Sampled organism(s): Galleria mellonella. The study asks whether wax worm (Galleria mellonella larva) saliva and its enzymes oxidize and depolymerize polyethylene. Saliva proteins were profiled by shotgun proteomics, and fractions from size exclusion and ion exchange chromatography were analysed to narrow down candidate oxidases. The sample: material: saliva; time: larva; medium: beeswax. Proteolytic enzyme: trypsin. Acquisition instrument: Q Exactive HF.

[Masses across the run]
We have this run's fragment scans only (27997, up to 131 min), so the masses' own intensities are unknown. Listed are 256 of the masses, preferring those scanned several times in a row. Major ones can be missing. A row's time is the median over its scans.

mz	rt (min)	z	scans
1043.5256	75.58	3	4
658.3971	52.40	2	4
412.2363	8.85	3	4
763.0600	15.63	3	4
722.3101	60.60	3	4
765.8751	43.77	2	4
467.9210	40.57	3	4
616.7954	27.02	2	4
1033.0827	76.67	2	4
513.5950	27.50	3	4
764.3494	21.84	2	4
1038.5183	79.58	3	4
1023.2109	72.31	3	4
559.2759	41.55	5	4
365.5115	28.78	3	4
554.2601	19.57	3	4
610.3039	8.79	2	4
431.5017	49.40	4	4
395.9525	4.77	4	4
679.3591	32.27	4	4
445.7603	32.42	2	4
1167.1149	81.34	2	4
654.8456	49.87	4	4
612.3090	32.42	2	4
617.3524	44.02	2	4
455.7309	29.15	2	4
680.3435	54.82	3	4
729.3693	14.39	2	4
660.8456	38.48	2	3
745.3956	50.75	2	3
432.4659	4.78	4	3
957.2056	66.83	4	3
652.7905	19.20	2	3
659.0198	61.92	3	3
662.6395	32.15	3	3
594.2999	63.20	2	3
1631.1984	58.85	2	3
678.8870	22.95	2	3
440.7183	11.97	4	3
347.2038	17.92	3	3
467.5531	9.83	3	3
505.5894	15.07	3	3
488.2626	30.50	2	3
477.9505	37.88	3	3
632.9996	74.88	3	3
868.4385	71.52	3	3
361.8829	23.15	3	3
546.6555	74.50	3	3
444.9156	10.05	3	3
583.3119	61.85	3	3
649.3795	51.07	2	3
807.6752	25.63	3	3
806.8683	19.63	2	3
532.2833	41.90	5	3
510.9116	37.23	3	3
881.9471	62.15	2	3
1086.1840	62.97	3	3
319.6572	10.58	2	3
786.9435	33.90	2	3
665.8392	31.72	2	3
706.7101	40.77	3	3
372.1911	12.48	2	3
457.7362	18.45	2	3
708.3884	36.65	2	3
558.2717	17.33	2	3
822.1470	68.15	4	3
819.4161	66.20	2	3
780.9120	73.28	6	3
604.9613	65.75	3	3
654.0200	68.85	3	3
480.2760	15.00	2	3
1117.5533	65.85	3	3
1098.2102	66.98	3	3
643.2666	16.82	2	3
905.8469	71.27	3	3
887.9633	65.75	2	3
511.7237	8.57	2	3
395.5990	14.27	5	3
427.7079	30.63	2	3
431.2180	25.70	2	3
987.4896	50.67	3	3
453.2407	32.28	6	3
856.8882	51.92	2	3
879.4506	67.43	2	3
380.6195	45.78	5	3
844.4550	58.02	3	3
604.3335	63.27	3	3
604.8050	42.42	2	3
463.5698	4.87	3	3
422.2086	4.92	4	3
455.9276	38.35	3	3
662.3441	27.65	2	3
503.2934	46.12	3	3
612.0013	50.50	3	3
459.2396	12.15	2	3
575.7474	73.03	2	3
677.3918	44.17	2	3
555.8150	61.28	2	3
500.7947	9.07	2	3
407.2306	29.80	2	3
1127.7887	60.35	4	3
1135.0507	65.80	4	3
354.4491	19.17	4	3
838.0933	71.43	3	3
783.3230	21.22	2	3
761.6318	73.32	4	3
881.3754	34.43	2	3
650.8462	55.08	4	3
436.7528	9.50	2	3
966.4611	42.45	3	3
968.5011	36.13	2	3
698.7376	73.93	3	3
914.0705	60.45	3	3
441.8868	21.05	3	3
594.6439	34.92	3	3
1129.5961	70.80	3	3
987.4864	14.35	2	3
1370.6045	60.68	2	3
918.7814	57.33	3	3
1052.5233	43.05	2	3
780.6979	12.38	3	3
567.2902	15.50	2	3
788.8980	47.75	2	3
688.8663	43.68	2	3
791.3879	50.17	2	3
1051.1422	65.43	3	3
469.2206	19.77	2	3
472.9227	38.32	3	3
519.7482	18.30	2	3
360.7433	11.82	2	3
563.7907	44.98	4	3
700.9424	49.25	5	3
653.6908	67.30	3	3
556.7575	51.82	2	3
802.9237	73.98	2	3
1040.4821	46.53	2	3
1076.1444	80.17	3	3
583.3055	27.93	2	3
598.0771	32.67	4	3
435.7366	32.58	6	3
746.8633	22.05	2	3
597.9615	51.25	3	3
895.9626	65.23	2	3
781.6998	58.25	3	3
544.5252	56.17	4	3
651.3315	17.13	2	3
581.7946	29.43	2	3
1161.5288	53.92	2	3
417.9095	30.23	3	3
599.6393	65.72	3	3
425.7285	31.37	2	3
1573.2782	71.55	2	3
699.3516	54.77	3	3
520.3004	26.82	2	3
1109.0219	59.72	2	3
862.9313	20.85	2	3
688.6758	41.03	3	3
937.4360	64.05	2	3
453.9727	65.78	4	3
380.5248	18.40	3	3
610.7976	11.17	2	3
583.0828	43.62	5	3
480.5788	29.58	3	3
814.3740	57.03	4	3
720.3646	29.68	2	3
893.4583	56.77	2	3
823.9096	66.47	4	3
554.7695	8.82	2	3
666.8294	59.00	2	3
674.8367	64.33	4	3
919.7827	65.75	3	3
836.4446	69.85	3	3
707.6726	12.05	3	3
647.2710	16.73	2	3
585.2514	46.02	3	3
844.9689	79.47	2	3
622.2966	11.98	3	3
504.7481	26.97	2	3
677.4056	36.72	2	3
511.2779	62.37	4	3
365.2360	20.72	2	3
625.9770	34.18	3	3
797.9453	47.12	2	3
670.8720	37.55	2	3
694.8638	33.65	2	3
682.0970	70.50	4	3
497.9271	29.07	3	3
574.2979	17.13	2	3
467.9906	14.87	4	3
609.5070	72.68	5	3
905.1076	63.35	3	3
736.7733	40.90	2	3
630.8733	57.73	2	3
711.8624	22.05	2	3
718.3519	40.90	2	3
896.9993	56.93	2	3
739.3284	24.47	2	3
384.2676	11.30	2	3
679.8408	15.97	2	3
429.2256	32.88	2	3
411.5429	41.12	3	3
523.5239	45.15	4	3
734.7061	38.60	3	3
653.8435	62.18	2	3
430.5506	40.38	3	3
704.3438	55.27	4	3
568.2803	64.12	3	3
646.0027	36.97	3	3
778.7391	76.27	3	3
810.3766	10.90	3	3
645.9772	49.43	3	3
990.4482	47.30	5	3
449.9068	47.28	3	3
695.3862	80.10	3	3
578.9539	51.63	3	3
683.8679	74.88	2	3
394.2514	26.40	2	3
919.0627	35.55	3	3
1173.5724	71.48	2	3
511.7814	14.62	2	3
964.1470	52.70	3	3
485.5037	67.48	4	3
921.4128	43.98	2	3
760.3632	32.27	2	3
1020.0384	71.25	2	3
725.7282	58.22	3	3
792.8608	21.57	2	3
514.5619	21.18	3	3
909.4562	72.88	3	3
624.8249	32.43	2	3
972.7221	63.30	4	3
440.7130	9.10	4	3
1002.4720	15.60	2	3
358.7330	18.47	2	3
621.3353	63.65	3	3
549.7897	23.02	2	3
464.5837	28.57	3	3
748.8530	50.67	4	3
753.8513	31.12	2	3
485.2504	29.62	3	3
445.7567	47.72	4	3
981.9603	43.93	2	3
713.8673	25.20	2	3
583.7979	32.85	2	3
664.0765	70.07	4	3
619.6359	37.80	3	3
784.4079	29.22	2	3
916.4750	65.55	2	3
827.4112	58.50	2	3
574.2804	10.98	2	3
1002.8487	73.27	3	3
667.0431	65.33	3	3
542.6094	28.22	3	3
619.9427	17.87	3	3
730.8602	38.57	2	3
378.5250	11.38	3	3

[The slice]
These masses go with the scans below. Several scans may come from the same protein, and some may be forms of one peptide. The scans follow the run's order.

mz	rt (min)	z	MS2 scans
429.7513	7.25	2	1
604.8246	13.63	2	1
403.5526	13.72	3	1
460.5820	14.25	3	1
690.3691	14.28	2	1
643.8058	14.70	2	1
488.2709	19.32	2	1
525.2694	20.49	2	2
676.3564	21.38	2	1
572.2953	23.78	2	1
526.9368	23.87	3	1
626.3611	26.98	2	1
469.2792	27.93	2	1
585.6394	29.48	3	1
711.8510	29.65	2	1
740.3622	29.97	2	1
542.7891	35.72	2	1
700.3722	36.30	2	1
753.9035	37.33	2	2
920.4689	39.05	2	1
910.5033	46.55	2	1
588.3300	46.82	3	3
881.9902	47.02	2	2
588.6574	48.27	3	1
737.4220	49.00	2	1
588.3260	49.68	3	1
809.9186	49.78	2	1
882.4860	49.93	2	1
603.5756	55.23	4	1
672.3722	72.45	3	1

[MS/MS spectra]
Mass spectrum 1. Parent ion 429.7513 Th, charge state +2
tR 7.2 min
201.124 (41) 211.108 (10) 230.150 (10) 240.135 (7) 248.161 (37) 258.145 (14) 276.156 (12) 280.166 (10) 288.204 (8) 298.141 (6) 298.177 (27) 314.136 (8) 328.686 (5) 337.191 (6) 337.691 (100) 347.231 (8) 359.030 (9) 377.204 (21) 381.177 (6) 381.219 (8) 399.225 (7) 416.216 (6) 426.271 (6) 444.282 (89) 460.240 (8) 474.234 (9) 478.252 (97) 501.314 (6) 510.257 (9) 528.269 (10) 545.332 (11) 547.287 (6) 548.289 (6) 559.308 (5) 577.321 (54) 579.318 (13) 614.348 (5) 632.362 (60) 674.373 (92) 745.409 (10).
Sequence: LAPVTTEK, 99%
Peaks accounted for: 337.691 -> y6^2, 478.252 -> y4, 674.373 -> y6, 577.321 -> y5, 201.124 -> int(VT), 298.177 -> int(PVT), 377.204 -> y3, 258.145 -> y2-H2O, 276.156 -> y2, 745.409 -> y7, 280.166 -> int(PVT-H2O), 528.269 -> int(PVTTE), 460.240 -> y4-H2O, 399.225 -> int(PVTT), 559.308 -> y5-H2O, 328.686 -> y6-H2O^2
Likely co-fragmented peptide: EVSTPVTK (2+), giving 248.161 -> y2, 347.231 -> y3, 444.282 -> y4, 545.332 -> y5, 632.362 -> y6

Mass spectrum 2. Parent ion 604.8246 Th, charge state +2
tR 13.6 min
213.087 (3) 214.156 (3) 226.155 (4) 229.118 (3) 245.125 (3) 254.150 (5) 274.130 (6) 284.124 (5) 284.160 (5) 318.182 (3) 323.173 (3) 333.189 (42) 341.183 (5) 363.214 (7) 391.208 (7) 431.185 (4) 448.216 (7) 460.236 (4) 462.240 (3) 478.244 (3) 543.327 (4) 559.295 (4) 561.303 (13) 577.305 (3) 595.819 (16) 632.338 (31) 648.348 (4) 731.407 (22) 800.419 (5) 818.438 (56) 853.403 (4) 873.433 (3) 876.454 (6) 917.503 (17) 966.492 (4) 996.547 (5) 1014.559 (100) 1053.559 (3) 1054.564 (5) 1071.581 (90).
Sequence: HGPVSVAIDASR, 99%
Peaks accounted for: 1014.559 -> y10, 1071.581 -> y11, 818.438 -> y8, 333.189 -> y3, 632.338 -> y6, 731.407 -> y7, 917.503 -> y9, 595.819 -> p-H2O^2, 561.303 -> y5, 391.208 -> b4, 363.214 -> a4, 448.216 -> y4, 274.130 -> b3-H2O, 876.454 -> b9, 1054.564 -> y11-NH3, 254.150 -> int(GPV), 284.160 -> int(PVS), 800.419 -> y8-H2O, 996.547 -> y10-H2O, 341.183 -> int(GPVS), 559.295 -> b6-H2O, 648.348 -> b7, 431.185 -> y4-NH3, 460.236 -> b5-H2O, 1053.559 -> y11-H2O, 577.305 -> b6, 478.244 -> b5, 229.118 -> int(ID), 245.125 -> y2-NH3

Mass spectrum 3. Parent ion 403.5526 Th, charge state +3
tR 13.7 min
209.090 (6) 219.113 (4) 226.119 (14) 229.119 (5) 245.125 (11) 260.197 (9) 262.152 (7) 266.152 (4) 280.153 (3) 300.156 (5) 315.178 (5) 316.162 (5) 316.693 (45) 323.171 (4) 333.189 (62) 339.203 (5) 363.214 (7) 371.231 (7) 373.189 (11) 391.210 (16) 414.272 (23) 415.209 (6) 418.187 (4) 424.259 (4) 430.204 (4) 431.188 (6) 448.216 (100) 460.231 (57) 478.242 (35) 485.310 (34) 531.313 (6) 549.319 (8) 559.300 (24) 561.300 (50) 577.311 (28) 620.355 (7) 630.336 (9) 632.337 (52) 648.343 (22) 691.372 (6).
The same neutral mass as scan 2, at another charge and at about the same time. Recurring here: scan 2's b4, b5, b6, b7, y3, y4, y5 and y6.
Sequence: HGPVSVAIDASR, 99%
Peaks accounted for: 448.216 -> y4, 333.189 -> y3, 460.231 -> b5-H2O, 632.337 -> y6, 561.300 -> y5, 478.242 -> b5, 577.311 -> b6, 559.300 -> b6-H2O, 648.343 -> b7, 391.210 -> b4, 245.125 -> y2-NH3, 630.336 -> b7-H2O, 549.319 -> a6, 262.152 -> y2, 371.231 -> int(SVAI), 363.214 -> a4, 620.355 -> a7, 431.188 -> y4-NH3, 316.162 -> y3-NH3, 315.178 -> y3-H2O, 300.156 -> int(AID), 229.119 -> int(ID), 430.204 -> y4-H2O, 280.153 -> b6-H2O^2

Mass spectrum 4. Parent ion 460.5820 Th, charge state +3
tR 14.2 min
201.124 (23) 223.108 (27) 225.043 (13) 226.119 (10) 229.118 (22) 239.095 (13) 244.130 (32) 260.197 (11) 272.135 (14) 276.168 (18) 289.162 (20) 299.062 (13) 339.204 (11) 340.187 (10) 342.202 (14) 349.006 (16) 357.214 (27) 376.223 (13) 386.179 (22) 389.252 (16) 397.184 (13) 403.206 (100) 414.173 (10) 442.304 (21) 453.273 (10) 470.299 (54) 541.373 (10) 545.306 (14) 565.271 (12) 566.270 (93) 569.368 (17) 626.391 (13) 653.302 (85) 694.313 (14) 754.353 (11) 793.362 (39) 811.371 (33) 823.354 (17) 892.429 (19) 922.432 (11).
Sequence: KDLIVGTSYNNR, 99%
Peaks accounted for: 403.206 -> y3, 566.270 -> y4, 653.302 -> y5, 470.299 -> b4, 793.362 -> y7-H2O, 811.371 -> y7, 244.130 -> b2, 357.214 -> b3, 201.124 -> int(DL-CO), 229.118 -> int(DL), 386.179 -> y3-NH3, 442.304 -> a4, 289.162 -> y2, 892.429 -> y8-H2O, 569.368 -> b5, 272.135 -> y2-NH3, 342.202 -> int(DLI), 397.184 -> y7-H2O^2, 626.391 -> b6, 339.204 -> b3-H2O, 754.353 -> y6, 453.273 -> b4-NH3, 541.373 -> a5, 340.187 -> b3-NH3, 226.119 -> b2-H2O

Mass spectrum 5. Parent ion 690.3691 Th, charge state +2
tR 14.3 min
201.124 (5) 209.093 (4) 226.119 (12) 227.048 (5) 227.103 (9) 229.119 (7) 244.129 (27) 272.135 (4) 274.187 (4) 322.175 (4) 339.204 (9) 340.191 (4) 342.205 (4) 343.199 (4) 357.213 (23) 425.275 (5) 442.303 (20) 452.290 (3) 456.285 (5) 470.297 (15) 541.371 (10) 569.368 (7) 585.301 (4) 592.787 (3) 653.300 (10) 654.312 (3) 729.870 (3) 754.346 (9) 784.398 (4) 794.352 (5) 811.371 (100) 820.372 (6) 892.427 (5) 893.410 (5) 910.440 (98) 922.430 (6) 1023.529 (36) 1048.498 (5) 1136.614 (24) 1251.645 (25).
Same neutral mass as scan 4, at another charge and at about the same time. The peaks in common include scan 4's b2, b3, b4, b5, y5, y6 and y7.
Sequence: KDLIVGTSYNNR, 99%
Peaks accounted for: 811.371 -> y7, 910.440 -> y8, 1023.529 -> y9, 244.129 -> b2, 1251.645 -> y11, 1136.614 -> y10, 357.213 -> b3, 442.303 -> a4, 470.297 -> b4, 226.119 -> b2-H2O, 653.300 -> y5, 541.371 -> a5, 339.204 -> b3-H2O, 227.103 -> b2-NH3, 754.346 -> y6, 229.119 -> int(DL), 569.368 -> b5, 794.352 -> y7-NH3, 893.410 -> y8-NH3, 201.124 -> int(DL-CO), 892.427 -> y8-H2O, 342.205 -> int(DLI), 340.191 -> b3-NH3, 272.135 -> y2-NH3, 452.290 -> b4-H2O

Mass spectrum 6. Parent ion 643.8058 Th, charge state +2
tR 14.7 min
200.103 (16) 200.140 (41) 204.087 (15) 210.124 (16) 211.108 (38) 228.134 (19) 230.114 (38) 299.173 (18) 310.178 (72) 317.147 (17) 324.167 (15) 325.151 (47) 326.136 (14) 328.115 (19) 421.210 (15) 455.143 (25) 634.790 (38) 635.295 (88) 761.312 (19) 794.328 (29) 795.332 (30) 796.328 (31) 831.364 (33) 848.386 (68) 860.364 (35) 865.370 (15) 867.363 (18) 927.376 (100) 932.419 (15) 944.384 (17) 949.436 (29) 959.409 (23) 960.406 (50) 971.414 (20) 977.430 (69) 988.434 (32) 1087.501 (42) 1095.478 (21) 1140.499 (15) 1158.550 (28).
Sequence: unidentified

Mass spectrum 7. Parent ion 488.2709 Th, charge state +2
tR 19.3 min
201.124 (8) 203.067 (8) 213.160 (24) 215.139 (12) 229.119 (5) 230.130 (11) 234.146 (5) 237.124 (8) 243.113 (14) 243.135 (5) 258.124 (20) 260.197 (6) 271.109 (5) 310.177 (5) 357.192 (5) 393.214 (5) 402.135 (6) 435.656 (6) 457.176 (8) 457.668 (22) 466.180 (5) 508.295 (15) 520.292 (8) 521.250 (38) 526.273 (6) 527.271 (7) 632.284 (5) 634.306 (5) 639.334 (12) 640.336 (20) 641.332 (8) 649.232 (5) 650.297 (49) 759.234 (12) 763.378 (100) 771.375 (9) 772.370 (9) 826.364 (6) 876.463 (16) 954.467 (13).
Sequence: VLLESC(+57.02)VR, 90%
Peaks accounted for: 763.378 -> y6, 650.297 -> y5, 521.250 -> y4, 213.160 -> b2, 876.463 -> y7, 215.139 -> int(LE-CO), 243.135 -> int(LE), 632.284 -> y5-H2O

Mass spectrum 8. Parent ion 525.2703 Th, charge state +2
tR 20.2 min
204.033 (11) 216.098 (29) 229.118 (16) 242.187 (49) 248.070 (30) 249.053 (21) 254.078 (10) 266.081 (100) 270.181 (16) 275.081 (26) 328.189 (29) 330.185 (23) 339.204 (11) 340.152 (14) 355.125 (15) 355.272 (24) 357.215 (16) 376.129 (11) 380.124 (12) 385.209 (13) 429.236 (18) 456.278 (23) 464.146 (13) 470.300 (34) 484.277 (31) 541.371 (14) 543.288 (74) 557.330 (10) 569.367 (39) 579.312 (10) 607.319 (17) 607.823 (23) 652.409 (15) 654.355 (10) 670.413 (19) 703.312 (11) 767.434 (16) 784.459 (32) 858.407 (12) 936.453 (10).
Sequence: LKLDVTNC(+57.02)S, 99%
Peaks accounted for: 266.081 -> y2, 242.187 -> b2, 569.367 -> b5, 470.300 -> b4, 784.459 -> b7, 248.070 -> y2-H2O, 328.189 -> int(LDV), 216.098 -> int(TN), 275.081 -> int(NC(+57.02)), 355.272 -> b3, 670.413 -> b6, 429.236 -> int(LDVT), 357.215 -> int(KLD), 767.434 -> b7-NH3, 229.118 -> int(LD), 652.409 -> b6-H2O, 541.371 -> a5, 464.146 -> y4-NH3, 380.124 -> y3, 376.129 -> int(TNC(+57.02)), 936.453 -> y8

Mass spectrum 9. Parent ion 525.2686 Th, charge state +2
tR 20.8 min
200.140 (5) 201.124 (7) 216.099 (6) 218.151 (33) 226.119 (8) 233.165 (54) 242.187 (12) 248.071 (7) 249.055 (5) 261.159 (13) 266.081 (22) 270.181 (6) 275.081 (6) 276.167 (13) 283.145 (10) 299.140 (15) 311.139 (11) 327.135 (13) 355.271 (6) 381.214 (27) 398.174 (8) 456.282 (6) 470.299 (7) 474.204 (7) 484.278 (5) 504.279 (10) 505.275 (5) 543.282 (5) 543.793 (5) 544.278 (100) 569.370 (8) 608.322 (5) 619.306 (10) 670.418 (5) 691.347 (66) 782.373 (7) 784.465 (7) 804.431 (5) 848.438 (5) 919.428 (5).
The same precursor as scan 8. The peaks in common include scan 8's b2, b3, b4, b5, b6, b7 and y2.
Sequence: LKLDVTNC(+57.02)S, 90%
Peaks accounted for: 266.081 -> y2, 242.187 -> b2, 569.370 -> b5, 784.465 -> b7, 248.071 -> y2-H2O, 470.299 -> b4, 355.271 -> b3, 670.418 -> b6, 919.428 -> y8-NH3

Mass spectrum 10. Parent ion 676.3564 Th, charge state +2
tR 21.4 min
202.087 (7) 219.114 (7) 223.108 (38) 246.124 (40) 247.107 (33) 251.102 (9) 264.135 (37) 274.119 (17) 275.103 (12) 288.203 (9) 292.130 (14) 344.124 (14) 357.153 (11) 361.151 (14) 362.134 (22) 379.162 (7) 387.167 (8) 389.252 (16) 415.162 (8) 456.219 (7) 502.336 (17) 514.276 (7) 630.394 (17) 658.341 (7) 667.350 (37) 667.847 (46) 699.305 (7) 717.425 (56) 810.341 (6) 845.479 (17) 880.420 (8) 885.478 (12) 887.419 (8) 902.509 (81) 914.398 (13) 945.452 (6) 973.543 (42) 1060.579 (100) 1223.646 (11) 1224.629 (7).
Sequence: QYSAGQSQLTLR, 99%
Peaks accounted for: 1060.579 -> y10, 902.509 -> y8, 717.425 -> y6, 667.847 -> p-H2O^2 M+1, 973.543 -> y9, 223.108 -> int(YS-CO), 667.350 -> p-H2O^2, 264.135 -> a2, 362.134 -> b3-NH3, 845.479 -> y7, 502.336 -> y4, 274.119 -> b2-H2O, 630.394 -> y5, 389.252 -> y3, 292.130 -> b2, 361.151 -> b3-H2O, 885.478 -> y8-NH3, 275.103 -> b2-NH3, 1223.646 -> y11, 251.102 -> int(YS), 288.203 -> y2, 379.162 -> b3, 945.452 -> b9-H2O

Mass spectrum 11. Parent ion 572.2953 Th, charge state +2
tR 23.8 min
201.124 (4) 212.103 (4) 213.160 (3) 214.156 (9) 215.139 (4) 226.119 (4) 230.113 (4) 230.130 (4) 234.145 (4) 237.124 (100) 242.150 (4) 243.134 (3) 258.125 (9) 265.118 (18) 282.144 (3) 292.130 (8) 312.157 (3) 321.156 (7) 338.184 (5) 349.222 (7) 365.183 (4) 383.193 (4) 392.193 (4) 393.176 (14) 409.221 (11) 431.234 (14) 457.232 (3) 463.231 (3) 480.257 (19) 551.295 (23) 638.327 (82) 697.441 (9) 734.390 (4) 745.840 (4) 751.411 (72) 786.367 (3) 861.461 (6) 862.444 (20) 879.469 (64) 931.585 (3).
Sequence: TYQLSAAAYR, 99%
Peaks accounted for: 237.124 -> a2, 638.327 -> y6, 751.411 -> y7, 879.469 -> y8, 551.295 -> y5, 862.444 -> y8-NH3, 480.257 -> y4, 265.118 -> b2, 393.176 -> b3, 431.234 -> y8-H2O^2, 409.221 -> y3, 214.156 -> int(QL-CO), 292.130 -> int(YQ), 321.156 -> y2-NH3, 861.461 -> y8-H2O, 338.184 -> y2, 392.193 -> y3-NH3, 212.103 -> int(SAA-H2O), 242.150 -> int(QL), 365.183 -> a3, 230.113 -> int(SAA), 734.390 -> y7-NH3, 201.124 -> int(LS), 463.231 -> y4-NH3

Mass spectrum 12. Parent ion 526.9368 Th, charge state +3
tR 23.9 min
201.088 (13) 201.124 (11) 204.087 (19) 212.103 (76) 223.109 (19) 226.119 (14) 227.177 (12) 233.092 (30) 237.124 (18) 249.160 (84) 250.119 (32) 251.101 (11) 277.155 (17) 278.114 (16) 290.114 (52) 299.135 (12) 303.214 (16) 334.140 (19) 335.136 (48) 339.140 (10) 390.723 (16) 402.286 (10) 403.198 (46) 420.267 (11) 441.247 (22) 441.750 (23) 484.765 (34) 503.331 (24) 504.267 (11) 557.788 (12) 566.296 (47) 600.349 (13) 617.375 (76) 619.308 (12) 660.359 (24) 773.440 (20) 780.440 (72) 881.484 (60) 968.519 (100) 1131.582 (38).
Sequence: GNYIYSTYNTVKR, 99%
Peaks accounted for: 968.519 -> y8, 249.160 -> int(YI-CO), 617.375 -> y5, 780.440 -> y6, 881.484 -> y7, 335.136 -> b3, 566.296 -> y9^2, 1131.582 -> y9, 484.765 -> y8^2, 250.119 -> int(NY-CO), 233.092 -> int(YS-H2O), 503.331 -> y4, 441.750 -> y7^2 M+1, 441.247 -> y7^2, 223.109 -> int(YS-CO), 277.155 -> int(YI), 390.723 -> y6^2, 278.114 -> int(NY), 303.214 -> y2, 600.349 -> y5-NH3, 557.788 -> y9-NH3^2, 251.101 -> int(YS), 201.124 -> int(TV), 402.286 -> y3

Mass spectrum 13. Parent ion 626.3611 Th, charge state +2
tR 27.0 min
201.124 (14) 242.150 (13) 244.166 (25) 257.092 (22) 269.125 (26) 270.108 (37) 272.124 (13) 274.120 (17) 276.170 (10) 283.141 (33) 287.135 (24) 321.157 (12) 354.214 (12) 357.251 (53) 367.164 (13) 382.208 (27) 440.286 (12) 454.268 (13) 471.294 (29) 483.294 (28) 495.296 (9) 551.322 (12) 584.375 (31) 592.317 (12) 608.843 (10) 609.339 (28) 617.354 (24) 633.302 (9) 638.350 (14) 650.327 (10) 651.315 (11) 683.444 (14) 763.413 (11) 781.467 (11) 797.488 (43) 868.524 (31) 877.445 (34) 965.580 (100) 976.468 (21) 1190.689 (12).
Sequence: QGTPANVLNPIK, 99%
Peaks accounted for: 965.580 -> y9, 357.251 -> y3, 797.488 -> y7, 270.108 -> b3-NH3, 877.445 -> b9-H2O, 283.141 -> int(PAN), 584.375 -> y5, 868.524 -> y8, 471.294 -> y4, 609.339 -> int(PANVLN), 483.294 -> y9^2, 382.208 -> int(PANV), 269.125 -> b3-H2O, 617.354 -> p-H2O^2, 287.135 -> b3, 683.444 -> y6, 454.268 -> y4-NH3, 367.164 -> b4-NH3, 651.315 -> b7-NH3, 763.413 -> b8-H2O, 650.327 -> b7-H2O, 495.296 -> int(PANVL)

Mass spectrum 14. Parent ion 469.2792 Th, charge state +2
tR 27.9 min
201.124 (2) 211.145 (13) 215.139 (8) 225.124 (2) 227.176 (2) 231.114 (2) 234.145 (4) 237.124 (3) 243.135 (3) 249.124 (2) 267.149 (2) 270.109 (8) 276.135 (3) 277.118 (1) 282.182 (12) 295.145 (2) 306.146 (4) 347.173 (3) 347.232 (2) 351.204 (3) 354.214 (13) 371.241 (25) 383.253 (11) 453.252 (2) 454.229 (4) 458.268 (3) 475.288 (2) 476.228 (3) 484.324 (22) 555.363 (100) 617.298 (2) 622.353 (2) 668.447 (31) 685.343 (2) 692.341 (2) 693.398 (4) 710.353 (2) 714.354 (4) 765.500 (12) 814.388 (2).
Sequence: GDPIAIPVR, 99%
Peaks accounted for: 555.363 -> y5, 668.447 -> y6, 371.241 -> y3, 484.324 -> y4, 211.145 -> int(PI), 354.214 -> y3-NH3, 282.182 -> int(PIA), 765.500 -> y7, 383.253 -> y7^2, 270.109 -> b3, 454.229 -> b5

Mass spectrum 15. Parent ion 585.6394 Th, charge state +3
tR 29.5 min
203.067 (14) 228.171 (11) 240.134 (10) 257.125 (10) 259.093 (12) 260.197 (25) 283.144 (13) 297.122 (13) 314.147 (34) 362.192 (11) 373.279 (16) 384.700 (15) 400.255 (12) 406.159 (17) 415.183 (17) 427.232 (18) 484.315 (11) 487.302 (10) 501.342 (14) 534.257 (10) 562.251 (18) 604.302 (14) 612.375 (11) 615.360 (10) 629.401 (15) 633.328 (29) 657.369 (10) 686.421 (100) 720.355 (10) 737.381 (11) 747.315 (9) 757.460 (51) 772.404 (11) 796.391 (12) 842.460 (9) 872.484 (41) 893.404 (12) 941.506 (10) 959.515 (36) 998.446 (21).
Sequence: VKEEFYSDAGQQIIK, 99%
Peaks accounted for: 686.421 -> y6, 757.460 -> y7, 872.484 -> y8, 959.515 -> y9, 314.147 -> int(GQQ), 633.328 -> b5, 260.197 -> y2, 998.446 -> b8, 427.232 -> int(GQQI), 406.159 -> int(EEF), 373.279 -> y3, 629.401 -> y5, 203.067 -> int(SD), 501.342 -> y4, 259.093 -> int(EE), 796.391 -> b6, 612.375 -> y5-NH3, 484.315 -> y4-NH3, 228.171 -> b2, 534.257 -> int(KEEF), 941.506 -> y9-H2O, 257.125 -> int(QQ)

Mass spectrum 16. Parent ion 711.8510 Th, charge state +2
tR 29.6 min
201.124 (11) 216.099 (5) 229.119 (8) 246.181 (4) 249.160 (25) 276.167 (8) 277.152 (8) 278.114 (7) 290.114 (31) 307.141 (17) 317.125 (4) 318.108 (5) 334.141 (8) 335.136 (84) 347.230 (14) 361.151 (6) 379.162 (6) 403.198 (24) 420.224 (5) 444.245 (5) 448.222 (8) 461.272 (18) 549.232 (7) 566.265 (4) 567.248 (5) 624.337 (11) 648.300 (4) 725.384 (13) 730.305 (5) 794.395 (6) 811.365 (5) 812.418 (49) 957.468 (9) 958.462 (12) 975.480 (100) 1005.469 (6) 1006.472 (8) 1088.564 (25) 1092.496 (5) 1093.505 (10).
Relative to scan 12, the neutral mass is about 156.10 Da lighter. Shared peaks include scan 12's b3. Moved by the same mass: that scan's y3 to 246.181 (y2 here), y4 to 347.230 (y3 here), y5 to 461.272 (y4 here), y6 to 624.337 (y5 here), y7 to 725.384 (y6 here).
Sequence: GNYIYSTYNTVK, 99%
Peaks accounted for: 975.480 -> y8, 335.136 -> b3, 812.418 -> y7, 1088.564 -> y9, 461.272 -> y4, 307.141 -> a3, 347.230 -> y3, 725.384 -> y6, 958.462 -> y8-NH3, 201.124 -> int(TV), 624.337 -> y5, 957.468 -> y8-H2O, 448.222 -> b4, 278.114 -> int(NY), 379.162 -> int(TYN), 361.151 -> int(TYN-H2O), 318.108 -> b3-NH3, 216.099 -> int(NT), 444.245 -> y4-NH3, 420.224 -> a4, 317.125 -> b3-H2O, 246.181 -> y2

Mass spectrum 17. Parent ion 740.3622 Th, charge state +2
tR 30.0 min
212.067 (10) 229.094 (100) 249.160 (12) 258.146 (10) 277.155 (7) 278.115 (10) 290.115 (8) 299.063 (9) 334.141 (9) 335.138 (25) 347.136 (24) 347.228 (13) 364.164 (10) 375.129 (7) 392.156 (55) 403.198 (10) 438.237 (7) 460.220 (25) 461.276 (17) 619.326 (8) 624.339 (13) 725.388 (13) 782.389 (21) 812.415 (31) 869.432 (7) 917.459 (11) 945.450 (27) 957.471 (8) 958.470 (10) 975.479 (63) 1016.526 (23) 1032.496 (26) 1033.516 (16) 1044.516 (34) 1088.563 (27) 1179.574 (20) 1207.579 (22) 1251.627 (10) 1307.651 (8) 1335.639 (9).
Against scan 16, this peptide measures about 57.02 Da heavier. Shared peaks include scan 16's y3, y4, y5, y6, y7, y8 and y9. Shifted by that mass: that scan's b3 to 392.156.
Sequence: (+57.02)-GNYIYSTYNTVK, 75%
Peaks accounted for: 229.094 -> b2, 975.479 -> y8, 392.156 -> b3, 812.415 -> y7, 1088.563 -> y9, 461.276 -> y4, 725.388 -> y6, 347.228 -> y3, 624.339 -> y5, 249.160 -> int(YI-CO), 212.067 -> b2-NH3, 1251.627 -> y10, 278.115 -> int(NY), 364.164 -> a3, 957.471 -> y8-H2O, 375.129 -> b3-NH3, 277.155 -> int(YI)

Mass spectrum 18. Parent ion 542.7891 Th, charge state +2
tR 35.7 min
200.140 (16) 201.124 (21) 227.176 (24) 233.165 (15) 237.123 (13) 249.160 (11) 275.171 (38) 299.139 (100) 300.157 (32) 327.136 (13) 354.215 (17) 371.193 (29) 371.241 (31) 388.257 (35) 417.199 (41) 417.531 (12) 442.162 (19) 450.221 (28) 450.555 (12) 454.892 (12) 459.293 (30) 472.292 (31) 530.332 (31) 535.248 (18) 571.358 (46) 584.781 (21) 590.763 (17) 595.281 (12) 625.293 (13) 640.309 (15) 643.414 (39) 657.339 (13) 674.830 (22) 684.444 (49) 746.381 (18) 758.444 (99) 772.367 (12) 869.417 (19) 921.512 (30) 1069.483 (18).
Sequence: YYDLAALGAK, 99%
Peaks accounted for: 299.139 -> a2, 758.444 -> y8, 643.414 -> y7, 275.171 -> y3, 388.257 -> y4, 300.157 -> int(DLA), 530.332 -> y6, 459.293 -> y5, 921.512 -> y9, 371.193 -> int(DLAA), 201.124 -> y2-NH3, 442.162 -> b3, 200.140 -> y2-H2O, 327.136 -> b2

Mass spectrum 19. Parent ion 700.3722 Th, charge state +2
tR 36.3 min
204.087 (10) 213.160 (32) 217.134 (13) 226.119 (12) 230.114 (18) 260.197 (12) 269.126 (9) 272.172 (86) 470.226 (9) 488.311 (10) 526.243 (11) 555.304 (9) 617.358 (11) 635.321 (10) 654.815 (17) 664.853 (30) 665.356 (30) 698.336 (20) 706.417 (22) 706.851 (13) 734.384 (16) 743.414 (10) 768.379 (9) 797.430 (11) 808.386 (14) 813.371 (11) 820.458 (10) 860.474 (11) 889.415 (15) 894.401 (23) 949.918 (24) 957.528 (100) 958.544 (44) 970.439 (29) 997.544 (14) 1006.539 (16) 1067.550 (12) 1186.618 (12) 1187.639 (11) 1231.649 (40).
Sequence: APPQWNPVYTVK, 90%
Peaks accounted for: 1231.649 -> y10, 665.356 -> y11^2 M+1, 664.853 -> y11^2, 706.417 -> y6, 1006.539 -> y8, 820.458 -> y7

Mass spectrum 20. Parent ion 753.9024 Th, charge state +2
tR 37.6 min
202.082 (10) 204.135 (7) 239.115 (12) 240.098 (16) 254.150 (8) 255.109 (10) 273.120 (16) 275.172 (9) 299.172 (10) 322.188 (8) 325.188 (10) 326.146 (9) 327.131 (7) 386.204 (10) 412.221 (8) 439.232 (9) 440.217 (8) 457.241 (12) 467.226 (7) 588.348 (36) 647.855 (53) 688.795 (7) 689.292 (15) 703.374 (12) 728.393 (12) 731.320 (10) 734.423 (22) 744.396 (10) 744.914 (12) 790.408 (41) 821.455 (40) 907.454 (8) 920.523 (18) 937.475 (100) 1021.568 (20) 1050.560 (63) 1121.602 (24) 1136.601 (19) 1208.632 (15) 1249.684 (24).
Sequence: LANSAIFSDSVGVAR, 99%
Peaks accounted for: 937.475 -> y9, 1050.560 -> y10, 790.408 -> y8, 588.348 -> y6, 1121.602 -> y11, 273.120 -> int(ANS), 1208.632 -> y12, 457.241 -> b5, 703.374 -> y7, 202.082 -> int(NS), 386.204 -> b4, 299.172 -> b3, 255.109 -> int(ANS-H2O), 439.232 -> b5-H2O, 440.217 -> b5-NH3

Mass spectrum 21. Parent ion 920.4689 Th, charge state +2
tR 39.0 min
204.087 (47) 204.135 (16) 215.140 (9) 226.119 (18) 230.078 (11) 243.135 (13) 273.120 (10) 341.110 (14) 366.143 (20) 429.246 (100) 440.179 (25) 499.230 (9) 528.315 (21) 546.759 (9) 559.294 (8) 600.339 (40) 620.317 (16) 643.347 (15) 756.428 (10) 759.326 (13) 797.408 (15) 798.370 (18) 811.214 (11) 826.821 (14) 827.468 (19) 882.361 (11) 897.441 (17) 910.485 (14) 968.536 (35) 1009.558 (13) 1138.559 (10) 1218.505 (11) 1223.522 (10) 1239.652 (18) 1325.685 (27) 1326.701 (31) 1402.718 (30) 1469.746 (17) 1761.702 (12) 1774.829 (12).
Sequence: IEQGSPSWQALDVPQGK, 99%
Peaks accounted for: 429.246 -> y4, 1325.685 -> y12, 528.315 -> y5, 827.468 -> y8, 1469.746 -> y14, 204.135 -> y2, 643.347 -> y6, 243.135 -> b2, 273.120 -> int(QGS), 756.428 -> y7, 499.230 -> int(PSWQ), 215.140 -> a2

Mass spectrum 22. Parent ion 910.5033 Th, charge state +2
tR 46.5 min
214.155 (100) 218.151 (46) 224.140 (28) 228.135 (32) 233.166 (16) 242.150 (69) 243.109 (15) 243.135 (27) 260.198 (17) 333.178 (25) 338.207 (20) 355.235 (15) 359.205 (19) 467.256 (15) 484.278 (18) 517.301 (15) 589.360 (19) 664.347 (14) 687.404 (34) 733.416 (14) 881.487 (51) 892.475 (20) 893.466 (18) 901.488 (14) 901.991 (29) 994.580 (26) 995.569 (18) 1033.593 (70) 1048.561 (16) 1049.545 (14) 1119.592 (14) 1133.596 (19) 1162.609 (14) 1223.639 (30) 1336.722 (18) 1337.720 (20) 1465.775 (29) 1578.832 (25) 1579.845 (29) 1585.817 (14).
Sequence: QIIELNDIH(+57.02)GLAIDAK, 75%
Peaks accounted for: 214.155 -> a2, 242.150 -> b2, 881.487 -> y8, 218.151 -> y2, 687.404 -> y7, 228.135 -> int(LN), 1223.639 -> y11, 1465.775 -> y13, 901.991 -> p-NH3^2, 224.140 -> b2-H2O, 243.135 -> int(IE), 994.580 -> y9, 333.178 -> y3, 1337.720 -> y12 M+1, 338.207 -> b3-NH3, 1133.596 -> b9, 1336.722 -> y12, 484.278 -> b4, 355.235 -> b3, 467.256 -> b4-NH3, 517.301 -> y5, 1585.817 -> b14-NH3, 901.488 -> p-H2O^2

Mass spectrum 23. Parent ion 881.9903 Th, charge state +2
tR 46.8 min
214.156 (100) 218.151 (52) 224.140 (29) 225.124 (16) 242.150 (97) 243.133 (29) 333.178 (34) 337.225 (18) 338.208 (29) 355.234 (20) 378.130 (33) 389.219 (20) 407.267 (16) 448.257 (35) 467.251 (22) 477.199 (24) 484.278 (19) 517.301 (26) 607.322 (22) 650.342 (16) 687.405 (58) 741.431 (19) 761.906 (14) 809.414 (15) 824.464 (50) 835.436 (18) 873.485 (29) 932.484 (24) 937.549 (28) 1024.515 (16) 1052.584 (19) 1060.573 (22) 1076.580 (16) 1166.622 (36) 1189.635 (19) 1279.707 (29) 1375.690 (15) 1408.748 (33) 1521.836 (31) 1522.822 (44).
Sequence: QIIELNDIHGLAIDAK, 99%
Peaks accounted for: 214.156 -> a2, 242.150 -> b2, 687.405 -> y7, 218.151 -> y2, 824.464 -> y8, 1166.622 -> y11, 333.178 -> y3, 1408.748 -> y13, 1521.836 -> y14, 224.140 -> b2-H2O, 873.485 -> p-NH3^2, 1279.707 -> y12, 243.133 -> int(IE), 338.208 -> b3-NH3, 937.549 -> y9, 517.301 -> y5, 467.251 -> b4-NH3, 355.234 -> b3, 484.278 -> b4, 1052.584 -> y10, 337.225 -> b3-H2O, 1076.580 -> b9, 225.124 -> b2-NH3, 809.414 -> b7-NH3

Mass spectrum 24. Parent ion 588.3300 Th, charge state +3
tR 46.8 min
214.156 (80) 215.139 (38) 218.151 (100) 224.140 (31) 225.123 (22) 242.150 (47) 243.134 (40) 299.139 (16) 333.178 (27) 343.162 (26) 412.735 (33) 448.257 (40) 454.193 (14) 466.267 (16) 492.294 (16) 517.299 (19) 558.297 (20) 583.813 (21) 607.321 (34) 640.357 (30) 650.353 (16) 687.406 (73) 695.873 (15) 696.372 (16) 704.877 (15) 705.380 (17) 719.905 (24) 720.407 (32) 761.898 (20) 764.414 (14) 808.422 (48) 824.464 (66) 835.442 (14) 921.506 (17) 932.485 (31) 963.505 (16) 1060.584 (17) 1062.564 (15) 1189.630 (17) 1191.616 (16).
The same neutral mass as scan 23, at another charge and at about the same time. Recurring here: scan 23's b2, y2, y3, y5, y7 and y8.
Sequence: QIIELNDIHGLAIDAK, 99%
Peaks accounted for: 218.151 -> y2, 214.156 -> a2, 687.406 -> y7, 824.464 -> y8, 808.422 -> b7-H2O, 242.150 -> b2, 243.134 -> int(IE), 215.139 -> int(IE-CO), 412.735 -> y8^2, 224.140 -> b2-H2O, 640.357 -> y12^2, 333.178 -> y3, 343.162 -> int(LND), 225.123 -> b2-NH3, 583.813 -> y11^2, 558.297 -> b10-H2O^2, 517.299 -> y5, 705.380 -> y13^2 M+1, 921.506 -> b8-H2O, 650.353 -> b12-H2O^2, 696.372 -> y13-H2O^2 M+1, 466.267 -> b4-H2O, 695.873 -> y13-H2O^2, 704.877 -> y13^2, 764.414 -> b14-H2O^2
Likely co-fragmented peptide: LQFWEKGENAIGPFK (3+), giving 448.257 -> y4, 932.485 -> y9, 1060.584 -> y10, 1189.630 -> y11

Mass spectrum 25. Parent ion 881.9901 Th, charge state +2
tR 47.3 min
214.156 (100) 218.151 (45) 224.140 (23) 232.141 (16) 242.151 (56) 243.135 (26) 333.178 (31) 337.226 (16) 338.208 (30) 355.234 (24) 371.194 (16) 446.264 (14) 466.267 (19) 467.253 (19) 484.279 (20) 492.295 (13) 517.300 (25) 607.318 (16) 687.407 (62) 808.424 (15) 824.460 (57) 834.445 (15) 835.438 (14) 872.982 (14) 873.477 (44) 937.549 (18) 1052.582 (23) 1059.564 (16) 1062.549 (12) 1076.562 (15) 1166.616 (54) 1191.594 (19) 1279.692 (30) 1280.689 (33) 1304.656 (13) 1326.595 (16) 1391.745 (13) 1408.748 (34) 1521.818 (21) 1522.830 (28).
The same precursor as scan 23. Recurring here: that scan's y7, y8, y9, y10, y11, y12, y13 and y14.
Sequence: QIIELNDIHGLAIDAK, 99%
Peaks accounted for: 214.156 -> a2, 687.407 -> y7, 824.460 -> y8, 242.151 -> b2, 1166.616 -> y11, 218.151 -> y2, 873.477 -> p-NH3^2, 1408.748 -> y13, 1280.689 -> y12 M+1, 333.178 -> y3, 338.208 -> b3-NH3, 1279.692 -> y12, 1522.830 -> y14 M+1, 243.135 -> int(IE), 517.300 -> y5, 355.234 -> b3, 224.140 -> b2-H2O, 1052.582 -> y10, 1521.818 -> y14, 484.279 -> b4, 467.253 -> b4-NH3, 466.267 -> b4-H2O, 937.549 -> y9, 1059.564 -> b9-NH3, 337.226 -> b3-H2O, 371.194 -> int(AIDA), 808.424 -> b7-H2O, 446.264 -> y4, 872.982 -> p-H2O^2

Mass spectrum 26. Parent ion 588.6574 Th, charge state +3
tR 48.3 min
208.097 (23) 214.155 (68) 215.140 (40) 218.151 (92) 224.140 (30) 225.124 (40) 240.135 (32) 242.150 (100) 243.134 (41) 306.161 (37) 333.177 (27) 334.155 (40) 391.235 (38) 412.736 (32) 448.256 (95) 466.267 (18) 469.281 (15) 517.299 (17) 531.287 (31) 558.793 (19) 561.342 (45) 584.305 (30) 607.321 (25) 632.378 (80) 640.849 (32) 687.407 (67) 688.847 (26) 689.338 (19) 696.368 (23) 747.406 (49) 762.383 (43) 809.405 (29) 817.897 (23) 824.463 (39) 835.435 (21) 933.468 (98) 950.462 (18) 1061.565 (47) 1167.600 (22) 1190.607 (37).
Against scan 24, this peptide measures about 0.98 Da heavier. The peaks in common include that scan's b2, y2, y3, y5, y7, y8 and y8^2. Shifted by that mass, divided by the ion's charge: scan 24's y11^2 to 584.305, y12^2 to 640.849.
Sequence: QIIELN(+0.98)DIHGLAIDAK, 95%
Peaks accounted for: 242.150 -> b2, 218.151 -> y2, 214.155 -> a2, 687.407 -> y7, 243.134 -> int(IE), 215.140 -> int(IE-CO), 225.124 -> b2-NH3, 824.463 -> y8, 412.736 -> y8^2, 640.849 -> y12^2, 584.305 -> y11^2, 224.140 -> b2-H2O, 809.405 -> b7-H2O, 333.177 -> y3, 696.368 -> y13-H2O^2, 1167.600 -> y11, 558.793 -> b10-H2O^2, 466.267 -> b4-H2O, 517.299 -> y5, 469.281 -> y9^2

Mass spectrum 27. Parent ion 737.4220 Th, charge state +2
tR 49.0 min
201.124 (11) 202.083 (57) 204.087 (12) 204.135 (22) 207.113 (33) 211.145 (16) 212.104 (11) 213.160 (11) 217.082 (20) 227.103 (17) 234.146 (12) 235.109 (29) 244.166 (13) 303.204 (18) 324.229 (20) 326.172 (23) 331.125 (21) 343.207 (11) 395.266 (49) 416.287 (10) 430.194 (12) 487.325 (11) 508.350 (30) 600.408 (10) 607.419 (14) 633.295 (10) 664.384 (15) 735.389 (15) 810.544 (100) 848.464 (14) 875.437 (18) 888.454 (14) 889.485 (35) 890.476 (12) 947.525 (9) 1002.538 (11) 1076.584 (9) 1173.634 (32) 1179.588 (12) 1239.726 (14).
Sequence: YASENVPLIAIVGK, 99%
Peaks accounted for: 810.544 -> y8, 395.266 -> int(PLIA), 207.113 -> a2, 508.350 -> int(PLIAI), 235.109 -> b2, 204.135 -> y2, 331.125 -> int(SEN), 324.229 -> int(PLI), 303.204 -> y3, 1239.726 -> y12, 607.419 -> int(PLIAIV), 430.194 -> int(SENV), 487.325 -> y5, 416.287 -> y4, 600.408 -> y6

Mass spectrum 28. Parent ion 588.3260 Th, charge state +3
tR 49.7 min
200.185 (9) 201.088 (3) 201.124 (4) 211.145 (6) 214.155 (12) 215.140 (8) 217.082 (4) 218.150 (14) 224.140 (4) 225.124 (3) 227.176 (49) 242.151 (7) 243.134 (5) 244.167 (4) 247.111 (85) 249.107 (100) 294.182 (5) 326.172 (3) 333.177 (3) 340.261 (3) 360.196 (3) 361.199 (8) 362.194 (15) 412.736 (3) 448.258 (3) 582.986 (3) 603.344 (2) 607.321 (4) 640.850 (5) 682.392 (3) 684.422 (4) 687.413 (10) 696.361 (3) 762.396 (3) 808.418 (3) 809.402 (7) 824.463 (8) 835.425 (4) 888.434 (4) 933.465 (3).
Same neutral mass as scan 25, in a different charge state, but 2 min later. Recurring here: that scan's b2, y2, y3 and y8.
Sequence: QIIELNDIHGLAIDAK, 90%
Peaks accounted for: 218.150 -> y2, 214.155 -> a2, 824.463 -> y8, 242.151 -> b2, 809.402 -> b7-NH3, 201.124 -> y2-NH3, 224.140 -> b2-H2O, 412.736 -> y8^2, 696.361 -> y13-NH3^2, 225.124 -> b2-NH3, 333.177 -> y3, 808.418 -> b7-H2O

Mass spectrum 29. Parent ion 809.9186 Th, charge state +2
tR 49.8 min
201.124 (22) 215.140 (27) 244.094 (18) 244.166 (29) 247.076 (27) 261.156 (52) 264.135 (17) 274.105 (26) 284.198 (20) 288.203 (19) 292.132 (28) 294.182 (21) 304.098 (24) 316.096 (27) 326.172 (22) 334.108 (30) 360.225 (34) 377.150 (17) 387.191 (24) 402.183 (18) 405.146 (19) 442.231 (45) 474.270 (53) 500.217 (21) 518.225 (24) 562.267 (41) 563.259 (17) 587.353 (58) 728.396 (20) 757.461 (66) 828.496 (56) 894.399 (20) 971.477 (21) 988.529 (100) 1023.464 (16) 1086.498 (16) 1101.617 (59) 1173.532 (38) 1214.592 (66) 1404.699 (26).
Sequence: ITDGMLC(+57.02)AGILNVGGK, 99%
Peaks accounted for: 988.529 -> y10, 757.461 -> y8, 1101.617 -> y11, 587.353 -> y6, 828.496 -> y9, 474.270 -> y5, 261.156 -> y3, 360.225 -> y4, 215.140 -> b2, 1404.699 -> y14, 274.105 -> int(TDG), 518.225 -> b5, 304.098 -> int(DGM), 387.191 -> b4, 500.217 -> b5-H2O, 284.198 -> int(GIL), 405.146 -> int(TDGM), 402.183 -> int(LC(+57.02)AG)

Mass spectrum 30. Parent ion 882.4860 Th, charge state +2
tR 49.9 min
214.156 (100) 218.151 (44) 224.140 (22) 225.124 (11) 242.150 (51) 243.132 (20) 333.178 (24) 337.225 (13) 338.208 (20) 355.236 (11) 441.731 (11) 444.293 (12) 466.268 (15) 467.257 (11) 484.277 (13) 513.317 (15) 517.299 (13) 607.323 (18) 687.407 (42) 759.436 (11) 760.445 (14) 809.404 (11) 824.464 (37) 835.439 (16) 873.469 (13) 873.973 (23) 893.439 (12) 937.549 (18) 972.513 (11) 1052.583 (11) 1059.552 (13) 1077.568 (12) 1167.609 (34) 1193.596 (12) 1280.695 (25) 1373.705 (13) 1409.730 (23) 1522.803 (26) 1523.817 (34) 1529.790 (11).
The same neutral mass as scan 26, in a different charge state, but 2 min later. The peaks in common include scan 26's b2, y2, y3, y5, y7, y8 and y11.
Sequence: QIIELN(+0.98)DIHGLAIDAK, 99%
Peaks accounted for: 214.156 -> a2, 242.150 -> b2, 218.151 -> y2, 687.407 -> y7, 824.464 -> y8, 1167.609 -> y11, 1523.817 -> y14 M+1, 1522.803 -> y14, 1280.695 -> y12, 333.178 -> y3, 873.973 -> p-NH3^2, 1409.730 -> y13, 224.140 -> b2-H2O, 338.208 -> b3-NH3, 937.549 -> y9, 466.268 -> b4-H2O, 337.225 -> b3-H2O, 873.469 -> p-H2O^2, 484.277 -> b4, 517.299 -> y5, 1059.552 -> b9-H2O, 1077.568 -> b9, 809.404 -> b7-H2O, 355.236 -> b3, 225.124 -> b2-NH3, 467.257 -> b4-NH3, 1052.583 -> y10, 1529.790 -> b14-NH3

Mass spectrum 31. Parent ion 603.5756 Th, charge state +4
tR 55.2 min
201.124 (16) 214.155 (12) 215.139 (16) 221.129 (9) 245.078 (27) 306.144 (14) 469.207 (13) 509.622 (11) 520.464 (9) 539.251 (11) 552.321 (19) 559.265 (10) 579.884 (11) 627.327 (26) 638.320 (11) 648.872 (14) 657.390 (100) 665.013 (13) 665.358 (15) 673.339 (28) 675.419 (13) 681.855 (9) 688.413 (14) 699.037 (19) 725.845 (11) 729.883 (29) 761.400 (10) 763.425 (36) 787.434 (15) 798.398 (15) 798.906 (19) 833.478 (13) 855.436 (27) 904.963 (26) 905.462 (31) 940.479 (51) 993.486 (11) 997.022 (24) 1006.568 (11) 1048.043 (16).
Sequence: LGFTLAVNHLADRTDDEIAALR, 90%
Peaks accounted for: 940.479 -> y17^2, 905.462 -> y16^2 M+1, 729.883 -> y13^2, 673.339 -> y12^2, 855.436 -> y15^2, 627.327 -> y17^3, 904.963 -> y16^2, 997.022 -> y18^2, 798.906 -> y14^2 M+1, 787.434 -> y7, 798.398 -> y14^2, 306.144 -> int(GFT), 665.013 -> y18^3

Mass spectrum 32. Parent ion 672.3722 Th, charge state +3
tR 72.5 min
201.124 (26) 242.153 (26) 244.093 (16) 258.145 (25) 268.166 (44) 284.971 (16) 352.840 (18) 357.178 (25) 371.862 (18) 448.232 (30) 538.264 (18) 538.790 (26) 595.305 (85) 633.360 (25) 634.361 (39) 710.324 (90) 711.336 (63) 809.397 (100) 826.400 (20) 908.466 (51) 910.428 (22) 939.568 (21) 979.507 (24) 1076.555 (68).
Sequence: VILQDLTGVPAVVDFAAMR, 90%
Peaks accounted for: 809.397 -> y7, 710.324 -> y6, 595.305 -> y5, 1076.555 -> y10, 908.466 -> y8, 268.166 -> int(VPA), 448.232 -> y4, 538.790 -> y10^2, 258.145 -> int(TGV), 357.178 -> int(LQD), 979.507 -> y9, 939.568 -> b9, 244.093 -> int(QD)

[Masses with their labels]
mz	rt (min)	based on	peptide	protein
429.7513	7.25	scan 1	LAPVTTEK	Digestive cysteine proteinase 1 (A0ABM3N7E4)
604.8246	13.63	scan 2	HGPVSVAIDASR	Digestive cysteine proteinase 1 (A0ABM3N7E4)
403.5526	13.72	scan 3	HGPVSVAIDASR	Digestive cysteine proteinase 1 (A0ABM3N7E4)
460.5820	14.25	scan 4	KDLIVGTSYNNR	Uncharacterized protein LOC113512285 (A0A6J1WDY5)
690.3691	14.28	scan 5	KDLIVGTSYNNR	Uncharacterized protein LOC113512285 (A0A6J1WDY5)
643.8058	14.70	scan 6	unlabelled	-
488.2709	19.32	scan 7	VLLESC(+57.02)VR	Cytoplasmic aconitate hydratase-like (A0ABM3MAK5)
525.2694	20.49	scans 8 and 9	LKLDVTNC(+57.02)S	Ommochrome-binding protein-like (A0A6J1WT18)
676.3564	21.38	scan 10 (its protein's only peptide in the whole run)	QYSAGQSQLTLR	Bifunctional purine biosynthesis protein ATIC (A0A6J1WSJ6) (rests on one peptide)
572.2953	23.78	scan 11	TYQLSAAAYR	Digestive cysteine proteinase 1 (A0ABM3N7E4)
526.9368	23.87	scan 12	GNYIYSTYNTVKR	Ommochrome-binding protein-like (A0A6J1WT18)
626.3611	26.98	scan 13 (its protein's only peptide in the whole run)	QGTPANVLNPIK	Beta-1,3-glucan-binding protein-like isoform X1 (A0A6J3CAD2) (rests on one peptide)
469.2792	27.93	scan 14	GDPIAIPVR	Digestive cysteine proteinase 1 (A0ABM3N7E4)
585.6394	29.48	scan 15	VKEEFYSDAGQQIIK	Uncharacterized protein LOC113512285 (A0A6J1WDY5)
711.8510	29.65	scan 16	GNYIYSTYNTVK	Ommochrome-binding protein-like (A0A6J1WT18)
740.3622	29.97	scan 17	(+57.02)-GNYIYSTYNTVK (uncertain)	Ommochrome-binding protein-like (A0A6J1WT18), if the peptide is right
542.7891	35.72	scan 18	YYDLAALGAK	Cytoplasmic aconitate hydratase-like (A0ABM3MAK5)
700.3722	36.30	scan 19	APPQWNPVYTVK	Digestive cysteine proteinase 1 (A0ABM3N7E4)
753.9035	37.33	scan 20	LANSAIFSDSVGVAR	Transmembrane protease serine 9-like (A0ABM3MY30)
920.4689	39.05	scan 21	IEQGSPSWQALDVPQGK	Cytoplasmic aconitate hydratase-like (A0ABM3MAK5)
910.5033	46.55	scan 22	QIIELNDIH(+57.02)GLAIDAK (uncertain)	Ommochrome-binding protein-like (A0A6J1WT18), if the peptide is right
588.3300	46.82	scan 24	QIIELNDIHGLAIDAK	Ommochrome-binding protein-like (A0A6J1WT18)
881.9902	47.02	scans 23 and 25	QIIELNDIHGLAIDAK	Ommochrome-binding protein-like (A0A6J1WT18)
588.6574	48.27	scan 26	QIIELN(+0.98)DIHGLAIDAK	Ommochrome-binding protein-like (A0A6J1WT18)
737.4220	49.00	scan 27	YASENVPLIAIVGK	Cytoplasmic aconitate hydratase-like (A0ABM3MAK5)
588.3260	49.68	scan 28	QIIELNDIHGLAIDAK	Ommochrome-binding protein-like (A0A6J1WT18)
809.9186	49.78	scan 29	ITDGMLC(+57.02)AGILNVGGK	Transmembrane protease serine 9-like (A0ABM3MY30)
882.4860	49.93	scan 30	QIIELN(+0.98)DIHGLAIDAK	Ommochrome-binding protein-like (A0A6J1WT18)
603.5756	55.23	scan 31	LGFTLAVNHLADRTDDEIAALR	Digestive cysteine proteinase 1 (A0ABM3N7E4)
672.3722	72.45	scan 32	VILQDLTGVPAVVDFAAMR	Cytoplasmic aconitate hydratase-like (A0ABM3MAK5)

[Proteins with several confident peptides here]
- Scans 1, 2, 3, 11, 14, 19 and 31: 6 peptides of Digestive cysteine proteinase 1 (LOC113515318, A0ABM3N7E4). These scans cover residues 22-33, 69-78, 86-93, 164-172, 286-307 and 464-475 of its 552 residues.
- Scans 4, 5 and 15: 2 peptides of Uncharacterized protein LOC113512285 (LOC113512285, A0A6J1WDY5). These scans cover residues 21-32 and 50-64 of its 110 residues.
- Scans 7, 18, 21, 27 and 32: 5 peptides of Cytoplasmic aconitate hydratase-like (LOC113522652, A0ABM3MAK5). These scans cover residues 24-33, 43-50, 86-104, 619-635 and 762-775 of its 891 residues.
- Scans 8, 9, 12, 16, 23, 24, 25, 26, 28 and 30: 4 peptides of Ommochrome-binding protein-like (LOC113515377, A0A6J1WT18). These scans cover residues 231-268 of its 268 residues. Scans 17 and 22 may belong here too.
- Scans 20 and 29: 2 peptides of Transmembrane protease serine 9-like (LOC113512644, A0ABM3MY30). These scans cover residues 197-212 and 387-401 of its 532 residues.